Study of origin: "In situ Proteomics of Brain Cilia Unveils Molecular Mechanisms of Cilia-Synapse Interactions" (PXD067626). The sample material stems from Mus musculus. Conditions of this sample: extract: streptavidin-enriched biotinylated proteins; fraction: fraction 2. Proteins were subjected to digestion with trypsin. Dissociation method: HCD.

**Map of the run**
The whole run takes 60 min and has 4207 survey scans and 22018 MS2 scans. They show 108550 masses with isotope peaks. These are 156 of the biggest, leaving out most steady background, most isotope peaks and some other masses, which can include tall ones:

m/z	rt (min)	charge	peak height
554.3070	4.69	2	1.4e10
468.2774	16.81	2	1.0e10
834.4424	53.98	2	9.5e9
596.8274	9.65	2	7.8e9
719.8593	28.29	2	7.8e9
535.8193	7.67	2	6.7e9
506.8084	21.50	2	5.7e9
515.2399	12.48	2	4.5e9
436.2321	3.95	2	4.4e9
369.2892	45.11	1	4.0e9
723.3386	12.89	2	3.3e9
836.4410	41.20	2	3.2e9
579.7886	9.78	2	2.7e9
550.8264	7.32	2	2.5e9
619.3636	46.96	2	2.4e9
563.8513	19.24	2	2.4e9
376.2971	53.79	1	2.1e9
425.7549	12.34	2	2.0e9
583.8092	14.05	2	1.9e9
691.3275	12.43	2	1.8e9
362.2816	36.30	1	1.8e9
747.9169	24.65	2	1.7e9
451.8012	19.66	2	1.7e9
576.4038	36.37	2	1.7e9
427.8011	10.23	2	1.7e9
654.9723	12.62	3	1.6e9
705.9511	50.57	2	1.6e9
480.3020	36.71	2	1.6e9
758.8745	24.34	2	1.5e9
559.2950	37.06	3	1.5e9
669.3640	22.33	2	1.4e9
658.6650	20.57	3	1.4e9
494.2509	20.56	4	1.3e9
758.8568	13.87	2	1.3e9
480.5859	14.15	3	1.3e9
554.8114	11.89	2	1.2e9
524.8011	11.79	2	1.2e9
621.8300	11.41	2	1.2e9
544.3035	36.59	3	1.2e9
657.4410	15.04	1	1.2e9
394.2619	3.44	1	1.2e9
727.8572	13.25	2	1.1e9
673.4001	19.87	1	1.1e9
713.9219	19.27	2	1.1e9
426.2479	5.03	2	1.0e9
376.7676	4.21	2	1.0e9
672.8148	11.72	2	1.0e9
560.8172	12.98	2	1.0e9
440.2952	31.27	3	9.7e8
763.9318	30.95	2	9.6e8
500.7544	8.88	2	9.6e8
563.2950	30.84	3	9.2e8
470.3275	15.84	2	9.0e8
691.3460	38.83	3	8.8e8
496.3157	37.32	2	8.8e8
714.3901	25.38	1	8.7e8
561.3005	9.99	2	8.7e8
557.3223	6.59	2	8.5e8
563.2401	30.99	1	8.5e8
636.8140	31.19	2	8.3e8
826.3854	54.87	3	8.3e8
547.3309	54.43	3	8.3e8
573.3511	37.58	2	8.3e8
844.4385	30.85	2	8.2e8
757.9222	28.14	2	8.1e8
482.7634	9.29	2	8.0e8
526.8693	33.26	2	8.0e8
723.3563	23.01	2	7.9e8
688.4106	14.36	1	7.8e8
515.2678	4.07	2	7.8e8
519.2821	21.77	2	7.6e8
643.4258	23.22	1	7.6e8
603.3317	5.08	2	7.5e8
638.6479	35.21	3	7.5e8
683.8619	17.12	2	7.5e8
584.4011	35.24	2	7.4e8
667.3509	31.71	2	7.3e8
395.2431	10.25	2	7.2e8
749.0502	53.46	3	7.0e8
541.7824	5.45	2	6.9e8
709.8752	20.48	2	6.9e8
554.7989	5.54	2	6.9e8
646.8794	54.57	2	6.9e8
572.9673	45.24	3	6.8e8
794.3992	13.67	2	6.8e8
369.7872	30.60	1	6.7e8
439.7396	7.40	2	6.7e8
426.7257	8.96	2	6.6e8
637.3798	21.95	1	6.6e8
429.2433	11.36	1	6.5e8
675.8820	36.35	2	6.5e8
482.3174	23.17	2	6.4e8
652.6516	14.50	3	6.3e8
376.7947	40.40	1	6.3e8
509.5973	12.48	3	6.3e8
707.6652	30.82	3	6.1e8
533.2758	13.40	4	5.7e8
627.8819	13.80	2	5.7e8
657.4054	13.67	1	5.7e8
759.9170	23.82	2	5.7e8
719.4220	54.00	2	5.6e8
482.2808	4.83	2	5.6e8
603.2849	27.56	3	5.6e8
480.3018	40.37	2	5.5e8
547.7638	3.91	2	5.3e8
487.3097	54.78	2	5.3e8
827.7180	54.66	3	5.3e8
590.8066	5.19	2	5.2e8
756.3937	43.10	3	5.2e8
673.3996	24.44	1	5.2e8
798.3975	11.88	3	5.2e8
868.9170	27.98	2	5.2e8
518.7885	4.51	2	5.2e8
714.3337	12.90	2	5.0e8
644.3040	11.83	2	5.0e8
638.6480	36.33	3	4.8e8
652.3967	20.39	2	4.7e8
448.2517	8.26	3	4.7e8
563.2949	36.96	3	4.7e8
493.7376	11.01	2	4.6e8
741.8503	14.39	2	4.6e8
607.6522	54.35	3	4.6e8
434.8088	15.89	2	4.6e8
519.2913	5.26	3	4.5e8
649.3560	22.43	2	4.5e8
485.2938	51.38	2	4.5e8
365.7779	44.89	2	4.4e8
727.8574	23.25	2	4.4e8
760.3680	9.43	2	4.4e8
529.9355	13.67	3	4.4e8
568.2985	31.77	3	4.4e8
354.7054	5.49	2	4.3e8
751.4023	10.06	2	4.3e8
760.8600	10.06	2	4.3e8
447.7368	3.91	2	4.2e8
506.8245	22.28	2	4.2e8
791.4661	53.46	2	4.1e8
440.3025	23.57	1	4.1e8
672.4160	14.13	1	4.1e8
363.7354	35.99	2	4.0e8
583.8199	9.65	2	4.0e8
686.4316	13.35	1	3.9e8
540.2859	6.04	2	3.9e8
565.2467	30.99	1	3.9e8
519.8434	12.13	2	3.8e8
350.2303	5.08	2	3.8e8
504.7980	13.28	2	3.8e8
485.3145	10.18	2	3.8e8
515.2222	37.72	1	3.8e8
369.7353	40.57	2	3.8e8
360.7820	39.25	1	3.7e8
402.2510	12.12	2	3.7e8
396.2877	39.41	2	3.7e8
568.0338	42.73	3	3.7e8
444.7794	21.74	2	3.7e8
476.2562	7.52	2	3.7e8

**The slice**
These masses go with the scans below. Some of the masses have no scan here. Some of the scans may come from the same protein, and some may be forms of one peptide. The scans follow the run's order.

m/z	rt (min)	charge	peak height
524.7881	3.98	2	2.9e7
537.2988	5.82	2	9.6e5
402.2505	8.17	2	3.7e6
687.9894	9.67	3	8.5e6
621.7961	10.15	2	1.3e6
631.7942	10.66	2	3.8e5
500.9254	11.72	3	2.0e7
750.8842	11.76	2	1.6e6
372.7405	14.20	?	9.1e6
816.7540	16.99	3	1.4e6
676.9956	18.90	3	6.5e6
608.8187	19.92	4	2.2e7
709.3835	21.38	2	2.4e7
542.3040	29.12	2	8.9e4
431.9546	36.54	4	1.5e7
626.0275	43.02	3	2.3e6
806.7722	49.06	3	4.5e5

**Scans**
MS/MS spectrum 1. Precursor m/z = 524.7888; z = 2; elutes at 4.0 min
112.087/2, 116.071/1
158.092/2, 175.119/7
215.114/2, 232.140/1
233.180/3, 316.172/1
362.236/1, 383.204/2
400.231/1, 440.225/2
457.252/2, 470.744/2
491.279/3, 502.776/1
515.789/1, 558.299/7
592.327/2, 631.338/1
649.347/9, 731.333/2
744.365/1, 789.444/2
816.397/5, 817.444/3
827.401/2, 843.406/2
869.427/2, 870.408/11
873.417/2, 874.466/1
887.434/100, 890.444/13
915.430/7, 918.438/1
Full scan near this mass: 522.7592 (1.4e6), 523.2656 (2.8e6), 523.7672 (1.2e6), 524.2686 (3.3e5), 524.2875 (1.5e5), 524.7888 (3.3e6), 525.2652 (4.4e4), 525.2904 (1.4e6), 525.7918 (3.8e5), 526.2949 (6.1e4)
Annotation: 175.119 -> y1, 232.140 -> y2, 400.231 -> y4, 457.252 -> y5, 558.299 -> y6, 362.236 -> b1, 491.279 -> b2, 592.327 -> b3, 649.347 -> b4, 817.444 -> b6, 874.466 -> b7, 158.092 -> y1-NH3, 215.114 -> y2-NH3, 383.204 -> y4-NH3, 440.225 -> y5-NH3, 631.338 -> b4-H2O, 789.444 -> a6, 515.789 -> precursor-H2O 2+, 112.087 -> R-NH3 immonium
Potential peptides: {"(tmtpro)-GETGPAGR": "99%"}

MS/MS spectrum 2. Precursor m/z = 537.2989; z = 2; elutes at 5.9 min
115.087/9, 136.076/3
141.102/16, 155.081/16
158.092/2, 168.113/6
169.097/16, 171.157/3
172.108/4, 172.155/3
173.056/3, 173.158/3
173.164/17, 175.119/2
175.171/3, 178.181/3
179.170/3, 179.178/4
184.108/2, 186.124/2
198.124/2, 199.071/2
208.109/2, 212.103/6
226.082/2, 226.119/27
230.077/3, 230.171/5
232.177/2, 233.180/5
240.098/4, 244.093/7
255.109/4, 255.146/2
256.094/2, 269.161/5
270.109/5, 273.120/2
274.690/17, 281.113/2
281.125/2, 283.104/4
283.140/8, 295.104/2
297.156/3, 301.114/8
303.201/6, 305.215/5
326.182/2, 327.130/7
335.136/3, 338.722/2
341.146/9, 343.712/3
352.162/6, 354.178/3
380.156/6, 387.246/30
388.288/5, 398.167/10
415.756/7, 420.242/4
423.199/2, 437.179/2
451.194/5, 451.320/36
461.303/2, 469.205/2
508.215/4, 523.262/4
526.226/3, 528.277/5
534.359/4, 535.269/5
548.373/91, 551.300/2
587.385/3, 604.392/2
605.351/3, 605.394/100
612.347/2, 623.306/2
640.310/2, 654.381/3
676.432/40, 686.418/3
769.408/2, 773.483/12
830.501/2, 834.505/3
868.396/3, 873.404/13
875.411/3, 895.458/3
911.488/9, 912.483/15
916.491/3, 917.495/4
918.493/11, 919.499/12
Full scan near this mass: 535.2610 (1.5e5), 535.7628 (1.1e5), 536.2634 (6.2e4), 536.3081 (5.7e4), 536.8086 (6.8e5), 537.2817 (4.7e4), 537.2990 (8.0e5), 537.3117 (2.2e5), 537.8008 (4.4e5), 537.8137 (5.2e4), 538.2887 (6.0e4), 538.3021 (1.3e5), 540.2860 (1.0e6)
Annotation: 451.320 -> y1, 548.373 -> y2, 605.394 -> y3, 676.432 -> y4, 338.722 -> y4 2+, 773.483 -> y5, 387.246 -> y5 2+, 830.501 -> y6, 415.756 -> y6 2+, 173.056 -> b2, 244.093 -> b3, 301.114 -> b4, 398.167 -> b5, 469.205 -> b6, 526.226 -> b7, 587.385 -> y3-H2O, 226.082 -> b3-H2O, 283.104 -> b4-H2O, 380.156 -> b5-H2O, 451.194 -> b6-H2O, 508.215 -> b7-H2O, 273.120 -> a4, 141.102 -> internal PA-CO, 155.081 -> internal GP, 169.097 -> internal PA, 226.119 -> internal AGP, 283.140 -> internal GPAG, 297.156 -> internal AGPA, 341.146 -> internal DAGP, 305.215 -> tag ion
Potential peptides: {"GDAGPAGPK(tmtpro)": "99%"}

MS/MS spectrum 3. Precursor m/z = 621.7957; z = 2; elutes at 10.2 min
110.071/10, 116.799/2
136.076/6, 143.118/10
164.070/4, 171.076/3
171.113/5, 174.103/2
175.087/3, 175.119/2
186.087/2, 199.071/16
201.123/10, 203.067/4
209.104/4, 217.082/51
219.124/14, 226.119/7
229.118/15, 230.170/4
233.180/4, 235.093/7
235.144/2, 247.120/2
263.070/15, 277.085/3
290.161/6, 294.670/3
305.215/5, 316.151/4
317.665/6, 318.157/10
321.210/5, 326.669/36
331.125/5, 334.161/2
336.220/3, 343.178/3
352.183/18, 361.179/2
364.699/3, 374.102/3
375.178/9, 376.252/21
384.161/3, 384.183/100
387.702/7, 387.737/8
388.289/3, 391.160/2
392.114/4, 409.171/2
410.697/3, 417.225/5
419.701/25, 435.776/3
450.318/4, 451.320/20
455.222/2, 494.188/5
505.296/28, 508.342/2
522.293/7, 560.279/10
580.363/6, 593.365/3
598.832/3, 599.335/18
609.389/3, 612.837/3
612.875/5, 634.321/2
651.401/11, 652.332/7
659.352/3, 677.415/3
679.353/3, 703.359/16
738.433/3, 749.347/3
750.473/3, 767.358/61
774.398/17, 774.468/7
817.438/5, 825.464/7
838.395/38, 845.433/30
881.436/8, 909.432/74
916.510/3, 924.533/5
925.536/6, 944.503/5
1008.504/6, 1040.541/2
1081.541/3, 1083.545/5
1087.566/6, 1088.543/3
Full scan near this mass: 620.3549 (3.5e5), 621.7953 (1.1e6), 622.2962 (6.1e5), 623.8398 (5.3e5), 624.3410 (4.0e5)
Annotation: 235.093 -> y2, 334.161 -> y3, 376.252 -> b1, 505.296 -> b2, 652.332 -> b3, 767.358 -> b4, 838.395 -> b5, 909.432 -> b6, 1008.504 -> b7, 217.082 -> y2-H2O, 316.151 -> y3-H2O, 634.321 -> b3-H2O, 703.359 -> b4-CH4SO, 749.347 -> b4-H2O, 774.398 -> b5-CH4SO, 845.433 -> b6-CH4SO, 944.503 -> b7-CH4SO, 881.436 -> a6, 374.102 -> internal EM(ox)D-H2O, 392.114 -> internal EM(ox)D, 305.215 -> tag ion
Potential peptides: {"(tmtpro)-AEM(ox)DAAVES": "99%"}

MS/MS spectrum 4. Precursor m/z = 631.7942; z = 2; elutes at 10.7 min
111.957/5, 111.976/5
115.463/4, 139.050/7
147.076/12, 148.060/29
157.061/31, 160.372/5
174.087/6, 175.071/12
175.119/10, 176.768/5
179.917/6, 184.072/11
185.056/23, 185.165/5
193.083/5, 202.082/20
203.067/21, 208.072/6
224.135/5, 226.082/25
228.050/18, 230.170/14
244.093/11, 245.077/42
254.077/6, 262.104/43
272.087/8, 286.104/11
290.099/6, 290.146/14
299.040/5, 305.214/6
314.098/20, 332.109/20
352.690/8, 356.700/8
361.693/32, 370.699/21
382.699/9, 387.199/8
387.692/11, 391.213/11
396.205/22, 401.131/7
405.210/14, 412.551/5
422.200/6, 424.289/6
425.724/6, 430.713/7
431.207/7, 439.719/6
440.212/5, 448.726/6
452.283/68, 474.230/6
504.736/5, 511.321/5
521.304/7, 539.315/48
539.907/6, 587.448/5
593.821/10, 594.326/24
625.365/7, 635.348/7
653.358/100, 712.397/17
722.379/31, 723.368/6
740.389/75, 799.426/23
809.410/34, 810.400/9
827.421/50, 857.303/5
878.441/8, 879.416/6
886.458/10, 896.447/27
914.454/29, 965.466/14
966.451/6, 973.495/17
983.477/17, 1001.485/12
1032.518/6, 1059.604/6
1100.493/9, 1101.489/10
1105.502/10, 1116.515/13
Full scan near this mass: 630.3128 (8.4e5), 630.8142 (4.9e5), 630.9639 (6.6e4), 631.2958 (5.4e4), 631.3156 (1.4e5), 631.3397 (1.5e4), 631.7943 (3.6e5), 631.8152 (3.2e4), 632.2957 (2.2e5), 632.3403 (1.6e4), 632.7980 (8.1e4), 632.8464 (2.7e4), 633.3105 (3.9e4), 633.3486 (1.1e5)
Annotation: 148.060 -> y1, 262.104 -> y2, 452.283 -> b1, 539.315 -> b2, 653.358 -> b3, 740.389 -> b4, 827.421 -> b5, 914.454 -> b6, 1001.485 -> b7, 244.093 -> y2-H2O, 245.077 -> y2-NH3, 332.109 -> y3-NH3, 521.304 -> b2-H2O, 635.348 -> b3-H2O, 722.379 -> b4-H2O, 723.368 -> b4-NH3, 809.410 -> b5-H2O, 810.400 -> b5-NH3, 896.447 -> b6-H2O, 983.477 -> b7-H2O, 424.289 -> a1, 511.321 -> a2, 625.365 -> a3, 712.397 -> a4, 799.426 -> a5, 886.458 -> a6, 973.495 -> a7, 147.076 -> internal SS-CO, 157.061 -> internal SS-H2O, 174.087 -> internal SN-CO, 175.071 -> internal SS, 184.072 -> internal SN-H2O, 202.082 -> internal SN, 305.214 -> tag ion
Potential peptides: {"(tmtpro)-FSNSSSSNE": "99%"}

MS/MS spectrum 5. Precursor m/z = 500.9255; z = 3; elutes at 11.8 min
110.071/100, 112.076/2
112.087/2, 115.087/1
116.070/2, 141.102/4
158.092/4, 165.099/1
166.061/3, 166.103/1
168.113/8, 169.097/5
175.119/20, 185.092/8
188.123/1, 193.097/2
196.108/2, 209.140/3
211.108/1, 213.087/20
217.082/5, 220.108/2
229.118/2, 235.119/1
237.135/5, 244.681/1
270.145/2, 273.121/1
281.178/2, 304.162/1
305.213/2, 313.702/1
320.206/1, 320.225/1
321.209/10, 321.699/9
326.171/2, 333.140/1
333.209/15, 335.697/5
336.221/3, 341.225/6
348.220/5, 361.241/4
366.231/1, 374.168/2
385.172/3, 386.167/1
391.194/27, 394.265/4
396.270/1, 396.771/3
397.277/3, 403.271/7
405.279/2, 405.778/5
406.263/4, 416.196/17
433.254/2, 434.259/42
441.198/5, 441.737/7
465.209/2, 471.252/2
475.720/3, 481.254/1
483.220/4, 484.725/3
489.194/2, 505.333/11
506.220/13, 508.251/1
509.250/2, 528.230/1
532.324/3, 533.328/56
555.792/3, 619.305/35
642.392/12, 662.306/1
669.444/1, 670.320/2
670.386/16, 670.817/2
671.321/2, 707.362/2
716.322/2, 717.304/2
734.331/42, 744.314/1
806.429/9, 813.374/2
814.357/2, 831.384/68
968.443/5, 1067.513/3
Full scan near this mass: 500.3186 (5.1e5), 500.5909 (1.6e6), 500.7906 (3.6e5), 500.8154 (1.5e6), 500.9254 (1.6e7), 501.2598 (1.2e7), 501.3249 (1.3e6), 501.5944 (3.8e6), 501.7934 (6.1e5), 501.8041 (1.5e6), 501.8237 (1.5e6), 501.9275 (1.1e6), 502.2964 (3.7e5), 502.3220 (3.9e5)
Annotation: 175.119 -> y1, 304.162 -> y2, 391.194 -> y3, 506.220 -> y4, 619.305 -> y5, 734.331 -> y6, 831.384 -> y7, 416.196 -> y7 2+, 968.443 -> y8, 484.725 -> y8 2+, 1067.513 -> y9, 434.259 -> b1, 533.328 -> b2, 670.386 -> b3, 335.697 -> b3 2+, 441.737 -> b5 2+, 555.792 -> b7 2+, 158.092 -> y1-NH3, 374.168 -> y3-NH3, 489.194 -> y4-NH3, 716.322 -> y6-H2O, 717.304 -> y6-NH3, 813.374 -> y7-H2O, 814.357 -> y7-NH3, 475.720 -> y8-H2O 2+, 406.263 -> a1, 505.333 -> a2, 642.392 -> a3, 185.092 -> internal PD-CO, 209.140 -> internal VH-CO, 213.087 -> internal PD, 217.082 -> internal SE, 229.118 -> internal DI, 235.119 -> internal HP, 237.135 -> internal VH, 326.171 -> internal PDI, 441.198 -> internal PDID, 528.230 -> internal PDIDS, 110.071 -> H immonium, 112.087 -> R-NH3 immonium, 305.213 -> tag ion
Potential peptides: {"(tmtpro)-EVHPDIDSER": "99%"}

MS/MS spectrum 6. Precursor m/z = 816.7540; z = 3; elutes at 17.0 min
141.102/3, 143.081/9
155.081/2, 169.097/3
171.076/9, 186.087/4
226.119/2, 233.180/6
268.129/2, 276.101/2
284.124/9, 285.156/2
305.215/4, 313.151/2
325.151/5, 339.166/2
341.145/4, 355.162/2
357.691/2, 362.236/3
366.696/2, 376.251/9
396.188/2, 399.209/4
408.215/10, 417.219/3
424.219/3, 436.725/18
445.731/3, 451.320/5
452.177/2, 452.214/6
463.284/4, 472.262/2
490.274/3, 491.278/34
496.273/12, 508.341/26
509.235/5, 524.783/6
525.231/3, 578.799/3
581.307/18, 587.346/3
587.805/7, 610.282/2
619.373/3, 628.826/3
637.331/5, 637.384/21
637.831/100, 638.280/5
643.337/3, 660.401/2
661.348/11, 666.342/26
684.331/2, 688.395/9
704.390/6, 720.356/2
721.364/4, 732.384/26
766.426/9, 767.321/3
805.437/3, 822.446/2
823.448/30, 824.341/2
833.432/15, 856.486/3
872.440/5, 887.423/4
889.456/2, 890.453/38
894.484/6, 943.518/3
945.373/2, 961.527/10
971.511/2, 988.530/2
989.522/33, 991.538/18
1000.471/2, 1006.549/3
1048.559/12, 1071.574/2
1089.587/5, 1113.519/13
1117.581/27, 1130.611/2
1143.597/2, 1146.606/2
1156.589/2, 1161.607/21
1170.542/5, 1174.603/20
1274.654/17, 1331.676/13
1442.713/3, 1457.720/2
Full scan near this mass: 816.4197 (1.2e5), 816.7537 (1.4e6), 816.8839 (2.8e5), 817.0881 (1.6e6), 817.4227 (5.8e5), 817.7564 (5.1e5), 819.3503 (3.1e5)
Annotation: 451.320 -> y1, 508.341 -> y2, 637.384 -> y3, 766.426 -> y4, 823.448 -> y5, 894.484 -> y6, 991.538 -> y7, 496.273 -> y7 2+, 1048.559 -> y8, 524.783 -> y8 2+, 1161.607 -> y9, 581.307 -> y9 2+, 1274.654 -> y10, 637.831 -> y10 2+, 1331.676 -> y11, 666.342 -> y11 2+, 362.236 -> b1, 491.278 -> b2, 661.348 -> b4, 732.384 -> b5, 833.432 -> b6, 890.453 -> b7, 989.522 -> b8, 1117.581 -> b9, 1174.603 -> b10, 1457.720 -> b13, 619.373 -> y3-H2O, 805.437 -> y5-H2O, 1143.597 -> y9-H2O, 628.826 -> y10-H2O 2+, 1442.713 -> y12-NH3, 721.364 -> y12-H2O 2+, 643.337 -> b4-H2O, 872.440 -> b7-H2O, 971.511 -> b8-H2O, 1156.589 -> b10-H2O, 463.284 -> a2, 704.390 -> a5, 961.527 -> a8, 1089.587 -> a9, 1146.606 -> a10, 141.102 -> internal PA-CO, 143.081 -> internal P(ox)G-CO, 155.081 -> internal GP, 169.097 -> internal PA, 171.076 -> internal P(ox)G, 186.087 -> internal QG, 226.119 -> internal GPA, 268.129 -> internal P(ox)GP, 284.124 -> internal GP(ox)P(ox), 285.156 -> internal GVQ, 339.166 -> internal P(ox)GPA, 341.145 -> internal GP(ox)P(ox)G, 355.162 -> internal PAGE, 396.188 -> internal P(ox)GPAG, 452.214 -> internal P(ox)P(ox)GPA, 509.235 -> internal P(ox)P(ox)GPAG, 525.231 -> internal P(ox)GPAGE, 305.215 -> tag ion
Potential peptides: {"(tmtpro)-GEP(ox)GATGVQGP(ox)P(ox)GPAGEEGK(tmtpro)": "75%"}

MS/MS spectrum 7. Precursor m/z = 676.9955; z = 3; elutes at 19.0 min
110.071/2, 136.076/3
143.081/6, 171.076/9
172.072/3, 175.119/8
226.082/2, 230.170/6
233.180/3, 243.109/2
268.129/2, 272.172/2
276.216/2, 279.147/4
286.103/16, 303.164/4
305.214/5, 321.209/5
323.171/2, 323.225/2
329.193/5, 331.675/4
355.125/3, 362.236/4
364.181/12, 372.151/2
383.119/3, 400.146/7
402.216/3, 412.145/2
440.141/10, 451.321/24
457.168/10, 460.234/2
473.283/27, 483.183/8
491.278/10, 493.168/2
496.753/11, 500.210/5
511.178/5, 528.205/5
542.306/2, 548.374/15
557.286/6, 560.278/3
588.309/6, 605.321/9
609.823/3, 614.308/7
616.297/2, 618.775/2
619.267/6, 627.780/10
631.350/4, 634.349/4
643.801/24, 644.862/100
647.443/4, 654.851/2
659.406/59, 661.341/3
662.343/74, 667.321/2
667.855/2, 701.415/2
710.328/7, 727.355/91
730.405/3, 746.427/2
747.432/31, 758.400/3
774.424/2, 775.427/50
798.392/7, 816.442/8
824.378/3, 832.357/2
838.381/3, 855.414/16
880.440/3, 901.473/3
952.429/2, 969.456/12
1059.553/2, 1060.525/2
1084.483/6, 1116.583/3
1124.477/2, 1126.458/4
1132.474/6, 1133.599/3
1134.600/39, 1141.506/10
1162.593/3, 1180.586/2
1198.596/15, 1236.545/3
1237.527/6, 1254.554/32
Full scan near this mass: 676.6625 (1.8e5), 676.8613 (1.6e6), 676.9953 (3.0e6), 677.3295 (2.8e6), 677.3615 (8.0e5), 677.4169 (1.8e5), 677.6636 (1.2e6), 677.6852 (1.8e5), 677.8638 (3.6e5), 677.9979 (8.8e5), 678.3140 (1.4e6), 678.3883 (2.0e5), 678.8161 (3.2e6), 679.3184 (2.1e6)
Annotation: 175.119 -> y1, 272.172 -> y2, 329.193 -> y3, 460.234 -> y4, 557.286 -> y5, 279.147 -> y5 2+, 614.308 -> y6, 727.355 -> y7, 364.181 -> y7 2+, 798.392 -> y8, 855.414 -> y9, 969.456 -> y10, 1084.483 -> y11, 1141.506 -> y12, 1254.554 -> y13, 627.780 -> y13 2+, 362.236 -> b1, 491.278 -> b2, 605.321 -> b3, 662.343 -> b4, 775.427 -> b5, 1060.525 -> b8, 710.328 -> y7-NH3, 838.381 -> y9-NH3, 952.429 -> y10-NH3, 1124.477 -> y12-NH3, 1236.545 -> y13-H2O, 1237.527 -> y13-NH3, 618.775 -> y13-H2O 2+, 619.267 -> y13-NH3 2+, 758.400 -> b5-NH3, 634.349 -> a4, 747.432 -> a5, 143.081 -> internal P(ox)G-CO, 171.076 -> internal P(ox)G, 172.072 -> internal NG, 243.109 -> internal NGA, 268.129 -> internal P(ox)GP, 286.103 -> internal P(ox)GD, 400.146 -> internal P(ox)GDN, 457.168 -> internal P(ox)GDNG, 528.205 -> internal P(ox)GDNGA, 305.214 -> tag ion
Potential peptides: {"(tmtpro)-GENGLP(ox)GDNGAP(ox)GPMGPR": "90%"}

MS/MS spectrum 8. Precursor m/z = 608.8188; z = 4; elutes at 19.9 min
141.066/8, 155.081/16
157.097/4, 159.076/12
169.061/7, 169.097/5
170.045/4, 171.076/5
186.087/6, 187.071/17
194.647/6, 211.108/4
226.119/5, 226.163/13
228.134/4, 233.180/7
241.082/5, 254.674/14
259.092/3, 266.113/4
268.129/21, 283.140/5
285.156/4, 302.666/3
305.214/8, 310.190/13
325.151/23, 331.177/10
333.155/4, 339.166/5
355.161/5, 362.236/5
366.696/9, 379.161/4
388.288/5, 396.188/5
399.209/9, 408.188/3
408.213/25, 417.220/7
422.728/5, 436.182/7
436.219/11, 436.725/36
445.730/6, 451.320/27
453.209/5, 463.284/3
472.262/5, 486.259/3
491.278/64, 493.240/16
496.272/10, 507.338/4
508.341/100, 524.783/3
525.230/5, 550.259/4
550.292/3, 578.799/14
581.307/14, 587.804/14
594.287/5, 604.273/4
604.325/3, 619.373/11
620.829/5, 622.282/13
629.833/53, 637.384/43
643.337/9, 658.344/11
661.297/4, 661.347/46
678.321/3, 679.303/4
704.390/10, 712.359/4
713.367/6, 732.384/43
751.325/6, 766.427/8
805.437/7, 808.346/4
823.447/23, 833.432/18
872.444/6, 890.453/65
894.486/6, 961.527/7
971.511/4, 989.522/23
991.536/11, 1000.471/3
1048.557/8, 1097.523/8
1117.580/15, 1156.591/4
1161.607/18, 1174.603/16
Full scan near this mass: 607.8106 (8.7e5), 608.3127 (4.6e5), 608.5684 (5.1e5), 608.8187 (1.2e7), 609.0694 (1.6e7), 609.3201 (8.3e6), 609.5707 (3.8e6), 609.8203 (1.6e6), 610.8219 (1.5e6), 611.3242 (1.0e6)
Annotation: 451.320 -> y1, 226.163 -> y1 2+, 508.341 -> y2, 254.674 -> y2 2+, 637.384 -> y3, 766.427 -> y4, 823.447 -> y5, 894.486 -> y6, 991.536 -> y7, 496.272 -> y7 2+, 1048.557 -> y8, 524.783 -> y8 2+, 1161.607 -> y9, 581.307 -> y9 2+, 629.833 -> y10 2+, 658.344 -> y11 2+, 362.236 -> b1, 491.278 -> b2, 604.325 -> b3, 661.347 -> b4, 732.384 -> b5, 833.432 -> b6, 890.453 -> b7, 989.522 -> b8, 1117.580 -> b9, 1174.603 -> b10, 619.373 -> y3-H2O, 310.190 -> y3-H2O 2+, 805.437 -> y5-H2O, 620.829 -> y10-H2O 2+, 713.367 -> y12-H2O 2+, 643.337 -> b4-H2O, 872.444 -> b7-H2O, 1156.591 -> b10-H2O, 463.284 -> a2, 704.390 -> a5, 961.527 -> a8, 141.066 -> internal TG-H2O, 155.081 -> internal GP, 157.097 -> internal GV, 159.076 -> internal TG, 169.061 -> internal GE-H2O, 169.097 -> internal PA, 171.076 -> internal P(ox)G, 186.087 -> internal QG, 187.071 -> internal GE, 211.108 -> internal PP(ox), 226.119 -> internal GPA, 228.134 -> internal VQ, 241.082 -> internal EE-H2O, 259.092 -> internal EE, 268.129 -> internal GPP(ox), 283.140 -> internal QGP, 285.156 -> internal GVQ, 325.151 -> internal GPP(ox)G, 339.166 -> internal P(ox)GPA, 355.161 -> internal PAGE, 396.188 -> internal QGPP(ox), 436.219 -> internal PP(ox)GPA, 493.240 -> internal PP(ox)GPAG, 525.230 -> internal P(ox)GPAGE, 305.214 -> tag ion
Potential peptides: {"(tmtpro)-GEP(ox)GATGVQGPP(ox)GPAGEEGK(tmtpro)": "75%"}

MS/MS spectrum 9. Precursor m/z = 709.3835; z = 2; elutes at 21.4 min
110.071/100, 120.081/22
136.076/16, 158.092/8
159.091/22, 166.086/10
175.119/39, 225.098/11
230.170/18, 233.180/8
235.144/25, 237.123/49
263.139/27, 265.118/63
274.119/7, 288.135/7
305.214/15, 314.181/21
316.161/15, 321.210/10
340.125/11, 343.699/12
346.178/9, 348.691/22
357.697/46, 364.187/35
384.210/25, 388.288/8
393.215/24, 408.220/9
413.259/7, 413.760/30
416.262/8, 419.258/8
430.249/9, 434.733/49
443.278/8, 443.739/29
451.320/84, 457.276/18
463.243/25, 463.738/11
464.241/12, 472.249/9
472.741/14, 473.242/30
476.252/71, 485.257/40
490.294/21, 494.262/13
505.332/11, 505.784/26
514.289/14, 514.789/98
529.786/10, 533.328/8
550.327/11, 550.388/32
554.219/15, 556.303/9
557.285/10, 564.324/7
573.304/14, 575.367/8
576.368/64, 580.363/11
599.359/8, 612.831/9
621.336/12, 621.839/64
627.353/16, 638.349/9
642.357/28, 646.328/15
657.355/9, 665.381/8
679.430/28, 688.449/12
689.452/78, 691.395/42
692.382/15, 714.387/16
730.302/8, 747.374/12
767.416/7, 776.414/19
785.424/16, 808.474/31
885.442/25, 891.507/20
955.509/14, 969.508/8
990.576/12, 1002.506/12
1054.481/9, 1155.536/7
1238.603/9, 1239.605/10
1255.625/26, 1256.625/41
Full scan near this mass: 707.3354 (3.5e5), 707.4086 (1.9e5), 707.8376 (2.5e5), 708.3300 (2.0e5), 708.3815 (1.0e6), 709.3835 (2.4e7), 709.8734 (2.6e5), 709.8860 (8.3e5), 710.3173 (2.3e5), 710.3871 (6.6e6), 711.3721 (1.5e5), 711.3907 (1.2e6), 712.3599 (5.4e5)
Annotation: no ion series assigned
Potential peptides: unknown

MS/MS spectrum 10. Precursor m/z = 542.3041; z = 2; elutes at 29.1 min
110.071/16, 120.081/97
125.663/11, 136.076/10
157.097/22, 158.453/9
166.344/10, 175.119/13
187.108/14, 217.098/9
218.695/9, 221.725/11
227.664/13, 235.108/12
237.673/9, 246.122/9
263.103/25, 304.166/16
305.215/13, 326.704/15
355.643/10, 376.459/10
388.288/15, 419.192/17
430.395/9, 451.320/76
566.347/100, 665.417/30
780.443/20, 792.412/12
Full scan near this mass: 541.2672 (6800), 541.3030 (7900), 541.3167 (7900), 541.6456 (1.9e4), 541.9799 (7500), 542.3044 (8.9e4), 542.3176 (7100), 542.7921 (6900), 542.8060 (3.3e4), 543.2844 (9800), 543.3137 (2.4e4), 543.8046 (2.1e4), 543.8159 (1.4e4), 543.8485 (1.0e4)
Annotation: 451.320 -> y1, 566.347 -> y2, 665.417 -> y3, 780.443 -> y4, 157.097 -> b2, 304.166 -> b3, 419.192 -> b4, 235.108 -> internal FD-CO, 263.103 -> internal FD, 120.081 -> F immonium, 305.215 -> tag ion
Potential peptides: {"GVFDVDK(tmtpro)": "98%"}

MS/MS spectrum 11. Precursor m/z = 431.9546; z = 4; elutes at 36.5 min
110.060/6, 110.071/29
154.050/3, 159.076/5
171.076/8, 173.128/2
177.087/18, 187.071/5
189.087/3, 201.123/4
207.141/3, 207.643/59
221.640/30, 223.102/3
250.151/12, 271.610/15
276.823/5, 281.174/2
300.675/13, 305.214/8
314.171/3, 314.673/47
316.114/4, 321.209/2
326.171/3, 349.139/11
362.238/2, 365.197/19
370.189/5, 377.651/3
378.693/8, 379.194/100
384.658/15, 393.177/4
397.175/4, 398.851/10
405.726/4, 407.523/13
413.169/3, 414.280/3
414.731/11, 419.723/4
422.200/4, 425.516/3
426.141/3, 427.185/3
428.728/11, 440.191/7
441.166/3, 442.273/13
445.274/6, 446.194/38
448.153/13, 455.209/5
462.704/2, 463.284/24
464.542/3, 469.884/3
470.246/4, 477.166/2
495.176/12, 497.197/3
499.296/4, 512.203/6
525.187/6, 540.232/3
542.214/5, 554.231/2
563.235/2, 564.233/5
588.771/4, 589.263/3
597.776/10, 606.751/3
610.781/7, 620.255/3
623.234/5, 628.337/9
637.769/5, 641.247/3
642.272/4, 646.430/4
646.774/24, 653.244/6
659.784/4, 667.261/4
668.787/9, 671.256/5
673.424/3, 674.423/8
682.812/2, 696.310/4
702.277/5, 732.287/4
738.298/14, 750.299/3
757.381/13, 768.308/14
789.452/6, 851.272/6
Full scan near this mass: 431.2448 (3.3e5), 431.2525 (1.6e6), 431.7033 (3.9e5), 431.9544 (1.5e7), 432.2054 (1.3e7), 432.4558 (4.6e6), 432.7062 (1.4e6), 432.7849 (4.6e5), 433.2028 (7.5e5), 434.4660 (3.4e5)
Annotation: no ion series assigned
Potential peptides: no reliable match

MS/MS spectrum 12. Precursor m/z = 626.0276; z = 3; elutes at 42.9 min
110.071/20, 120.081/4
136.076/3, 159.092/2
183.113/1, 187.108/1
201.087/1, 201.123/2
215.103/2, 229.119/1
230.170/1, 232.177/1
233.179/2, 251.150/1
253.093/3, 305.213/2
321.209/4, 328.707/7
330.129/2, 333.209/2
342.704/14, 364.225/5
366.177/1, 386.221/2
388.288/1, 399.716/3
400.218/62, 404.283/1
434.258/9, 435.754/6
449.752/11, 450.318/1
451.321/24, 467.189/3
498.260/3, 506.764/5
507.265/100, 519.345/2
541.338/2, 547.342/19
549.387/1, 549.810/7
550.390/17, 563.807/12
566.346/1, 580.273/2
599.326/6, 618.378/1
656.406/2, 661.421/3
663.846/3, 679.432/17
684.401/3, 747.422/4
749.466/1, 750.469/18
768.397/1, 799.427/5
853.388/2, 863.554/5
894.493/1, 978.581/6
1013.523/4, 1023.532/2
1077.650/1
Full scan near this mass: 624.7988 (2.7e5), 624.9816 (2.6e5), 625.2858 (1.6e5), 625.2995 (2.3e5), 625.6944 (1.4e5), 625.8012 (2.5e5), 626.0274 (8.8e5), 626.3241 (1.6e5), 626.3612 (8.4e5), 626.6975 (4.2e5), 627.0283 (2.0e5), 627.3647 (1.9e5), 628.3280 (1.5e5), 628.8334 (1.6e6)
Annotation: 451.321 -> y1, 550.390 -> y2, 679.432 -> y3, 750.469 -> y4, 863.554 -> y5, 978.581 -> y6, 1077.650 -> y7, 434.258 -> b1, 547.342 -> b2, 684.401 -> b3, 342.704 -> b3 2+, 799.427 -> b4, 400.218 -> b4 2+, 449.752 -> b5 2+, 1013.523 -> b6, 507.265 -> b6 2+, 563.807 -> b7 2+, 599.326 -> b8 2+, 663.846 -> b9 2+, 661.421 -> y3-H2O, 498.260 -> b6-H2O 2+, 519.345 -> a2, 656.406 -> a3, 187.108 -> internal DV-CO, 201.087 -> internal AE, 201.123 -> internal DL-CO, 215.103 -> internal DV, 229.119 -> internal DL, 251.150 -> internal LH, 253.093 -> internal HD, 330.129 -> internal DVD, 366.177 -> internal LHD, 467.189 -> internal HDVD, 110.071 -> H immonium, 305.213 -> tag ion
Potential peptides: {"(tmtpro)-ELHDVDLAEVK(tmtpro)": "99%"}

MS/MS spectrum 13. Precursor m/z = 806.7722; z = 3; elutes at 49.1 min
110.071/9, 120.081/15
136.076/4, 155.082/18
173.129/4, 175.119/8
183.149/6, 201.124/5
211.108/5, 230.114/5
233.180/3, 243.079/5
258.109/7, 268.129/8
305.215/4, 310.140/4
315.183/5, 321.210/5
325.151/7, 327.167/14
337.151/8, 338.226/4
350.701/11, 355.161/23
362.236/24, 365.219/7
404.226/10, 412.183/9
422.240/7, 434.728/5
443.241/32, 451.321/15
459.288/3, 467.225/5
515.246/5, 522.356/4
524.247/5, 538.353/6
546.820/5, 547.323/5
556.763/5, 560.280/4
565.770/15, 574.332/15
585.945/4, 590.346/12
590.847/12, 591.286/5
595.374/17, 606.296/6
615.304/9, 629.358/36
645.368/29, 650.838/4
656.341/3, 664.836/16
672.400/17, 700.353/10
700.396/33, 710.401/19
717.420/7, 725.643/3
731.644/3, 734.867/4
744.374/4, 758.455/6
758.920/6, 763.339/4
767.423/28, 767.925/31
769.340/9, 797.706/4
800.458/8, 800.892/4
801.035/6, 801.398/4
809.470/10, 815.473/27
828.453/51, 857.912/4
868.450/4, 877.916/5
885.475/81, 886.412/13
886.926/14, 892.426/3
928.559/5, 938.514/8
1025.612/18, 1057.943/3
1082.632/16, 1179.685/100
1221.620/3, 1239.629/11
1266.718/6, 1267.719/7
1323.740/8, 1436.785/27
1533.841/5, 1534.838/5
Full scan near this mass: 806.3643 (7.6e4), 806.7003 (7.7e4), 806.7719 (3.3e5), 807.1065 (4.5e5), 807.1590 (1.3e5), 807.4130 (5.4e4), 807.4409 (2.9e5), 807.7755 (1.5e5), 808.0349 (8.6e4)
Annotation: 175.119 -> y1, 404.226 -> y4, 574.332 -> y6, 645.368 -> y7, 758.455 -> y8, 815.473 -> y9, 928.559 -> y10, 1025.612 -> y11, 1082.632 -> y12, 1179.685 -> y13, 590.346 -> y13 2+, 1266.718 -> y14, 1323.740 -> y15, 1436.785 -> y16, 1533.841 -> y17, 767.423 -> y17 2+, 362.236 -> b1, 459.288 -> b2, 629.358 -> b4, 700.396 -> b5, 828.453 -> b6, 885.475 -> b7, 1239.629 -> b11, 868.450 -> b7-NH3, 1221.620 -> b11-H2O, 672.400 -> a5, 800.458 -> a6, 155.082 -> internal GP, 211.108 -> internal PP(ox), 230.114 -> internal TGA, 258.109 -> internal P(ox)GS, 268.129 -> internal PP(ox)G, 325.151 -> internal GPP(ox)G, 355.161 -> internal PP(ox)GS, 365.219 -> internal PGPL, 412.183 -> internal P(ox)GSPG, 422.240 -> internal PGPLG, 467.225 -> internal PP(ox)GAQ, 524.247 -> internal PP(ox)GAQG, 305.215 -> tag ion, 590.847 -> y13 2+ isotope, 767.925 -> y17 2+ isotope, 1267.719 -> y14 isotope, 1534.838 -> y17 isotope
Potential peptides: {"(tmtpro)-GPP(ox)GAQGPP(ox)GSPGPLGIAGLTGAR": "70%"}

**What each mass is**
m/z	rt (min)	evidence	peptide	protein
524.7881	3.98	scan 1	(tmtpro)-GETGPAGR	Col1a1
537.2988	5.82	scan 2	GDAGPAGPK(tmtpro)	Col1a1
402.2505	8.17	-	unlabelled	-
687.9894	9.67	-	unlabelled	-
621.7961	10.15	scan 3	(tmtpro)-AEM(ox)DAAVES	Aldh6a1
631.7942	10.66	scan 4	(tmtpro)-FSNSSSSNE	FLG2 of Homo sapiens, a contaminant
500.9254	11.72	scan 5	(tmtpro)-EVHPDIDSER	Acox2
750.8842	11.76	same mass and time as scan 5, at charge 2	(tmtpro)-EVHPDIDSER	Acox2
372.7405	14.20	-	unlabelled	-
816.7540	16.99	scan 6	(tmtpro)-GEP(ox)GATGVQGP(ox)P(ox)GPAGEEGK(tmtpro) (uncertain)	Col1a1, if the peptide is right
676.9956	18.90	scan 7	(tmtpro)-GENGLP(ox)GDNGAP(ox)GPMGPR	Col3a1
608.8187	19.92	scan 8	(tmtpro)-GEP(ox)GATGVQGPP(ox)GPAGEEGK(tmtpro) (uncertain)	Col1a1, if the peptide is right
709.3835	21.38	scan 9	unlabelled	-
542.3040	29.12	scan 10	GVFDVDK(tmtpro)	Oxct1
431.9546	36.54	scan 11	unlabelled	-
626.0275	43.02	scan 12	(tmtpro)-ELHDVDLAEVK(tmtpro)	Ndrg1
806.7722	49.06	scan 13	(tmtpro)-GPP(ox)GAQGPP(ox)GSPGPLGIAGLTGAR (uncertain)	Col3a1, if the peptide is right

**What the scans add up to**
- Scans 1 and 2: 2 peptides of Collagen alpha-1(I) chain (Col1a1, P11087). These scans cover residues 267-275 and 900-907 of its 1453 residues. Scans 6 and 8 may belong here too.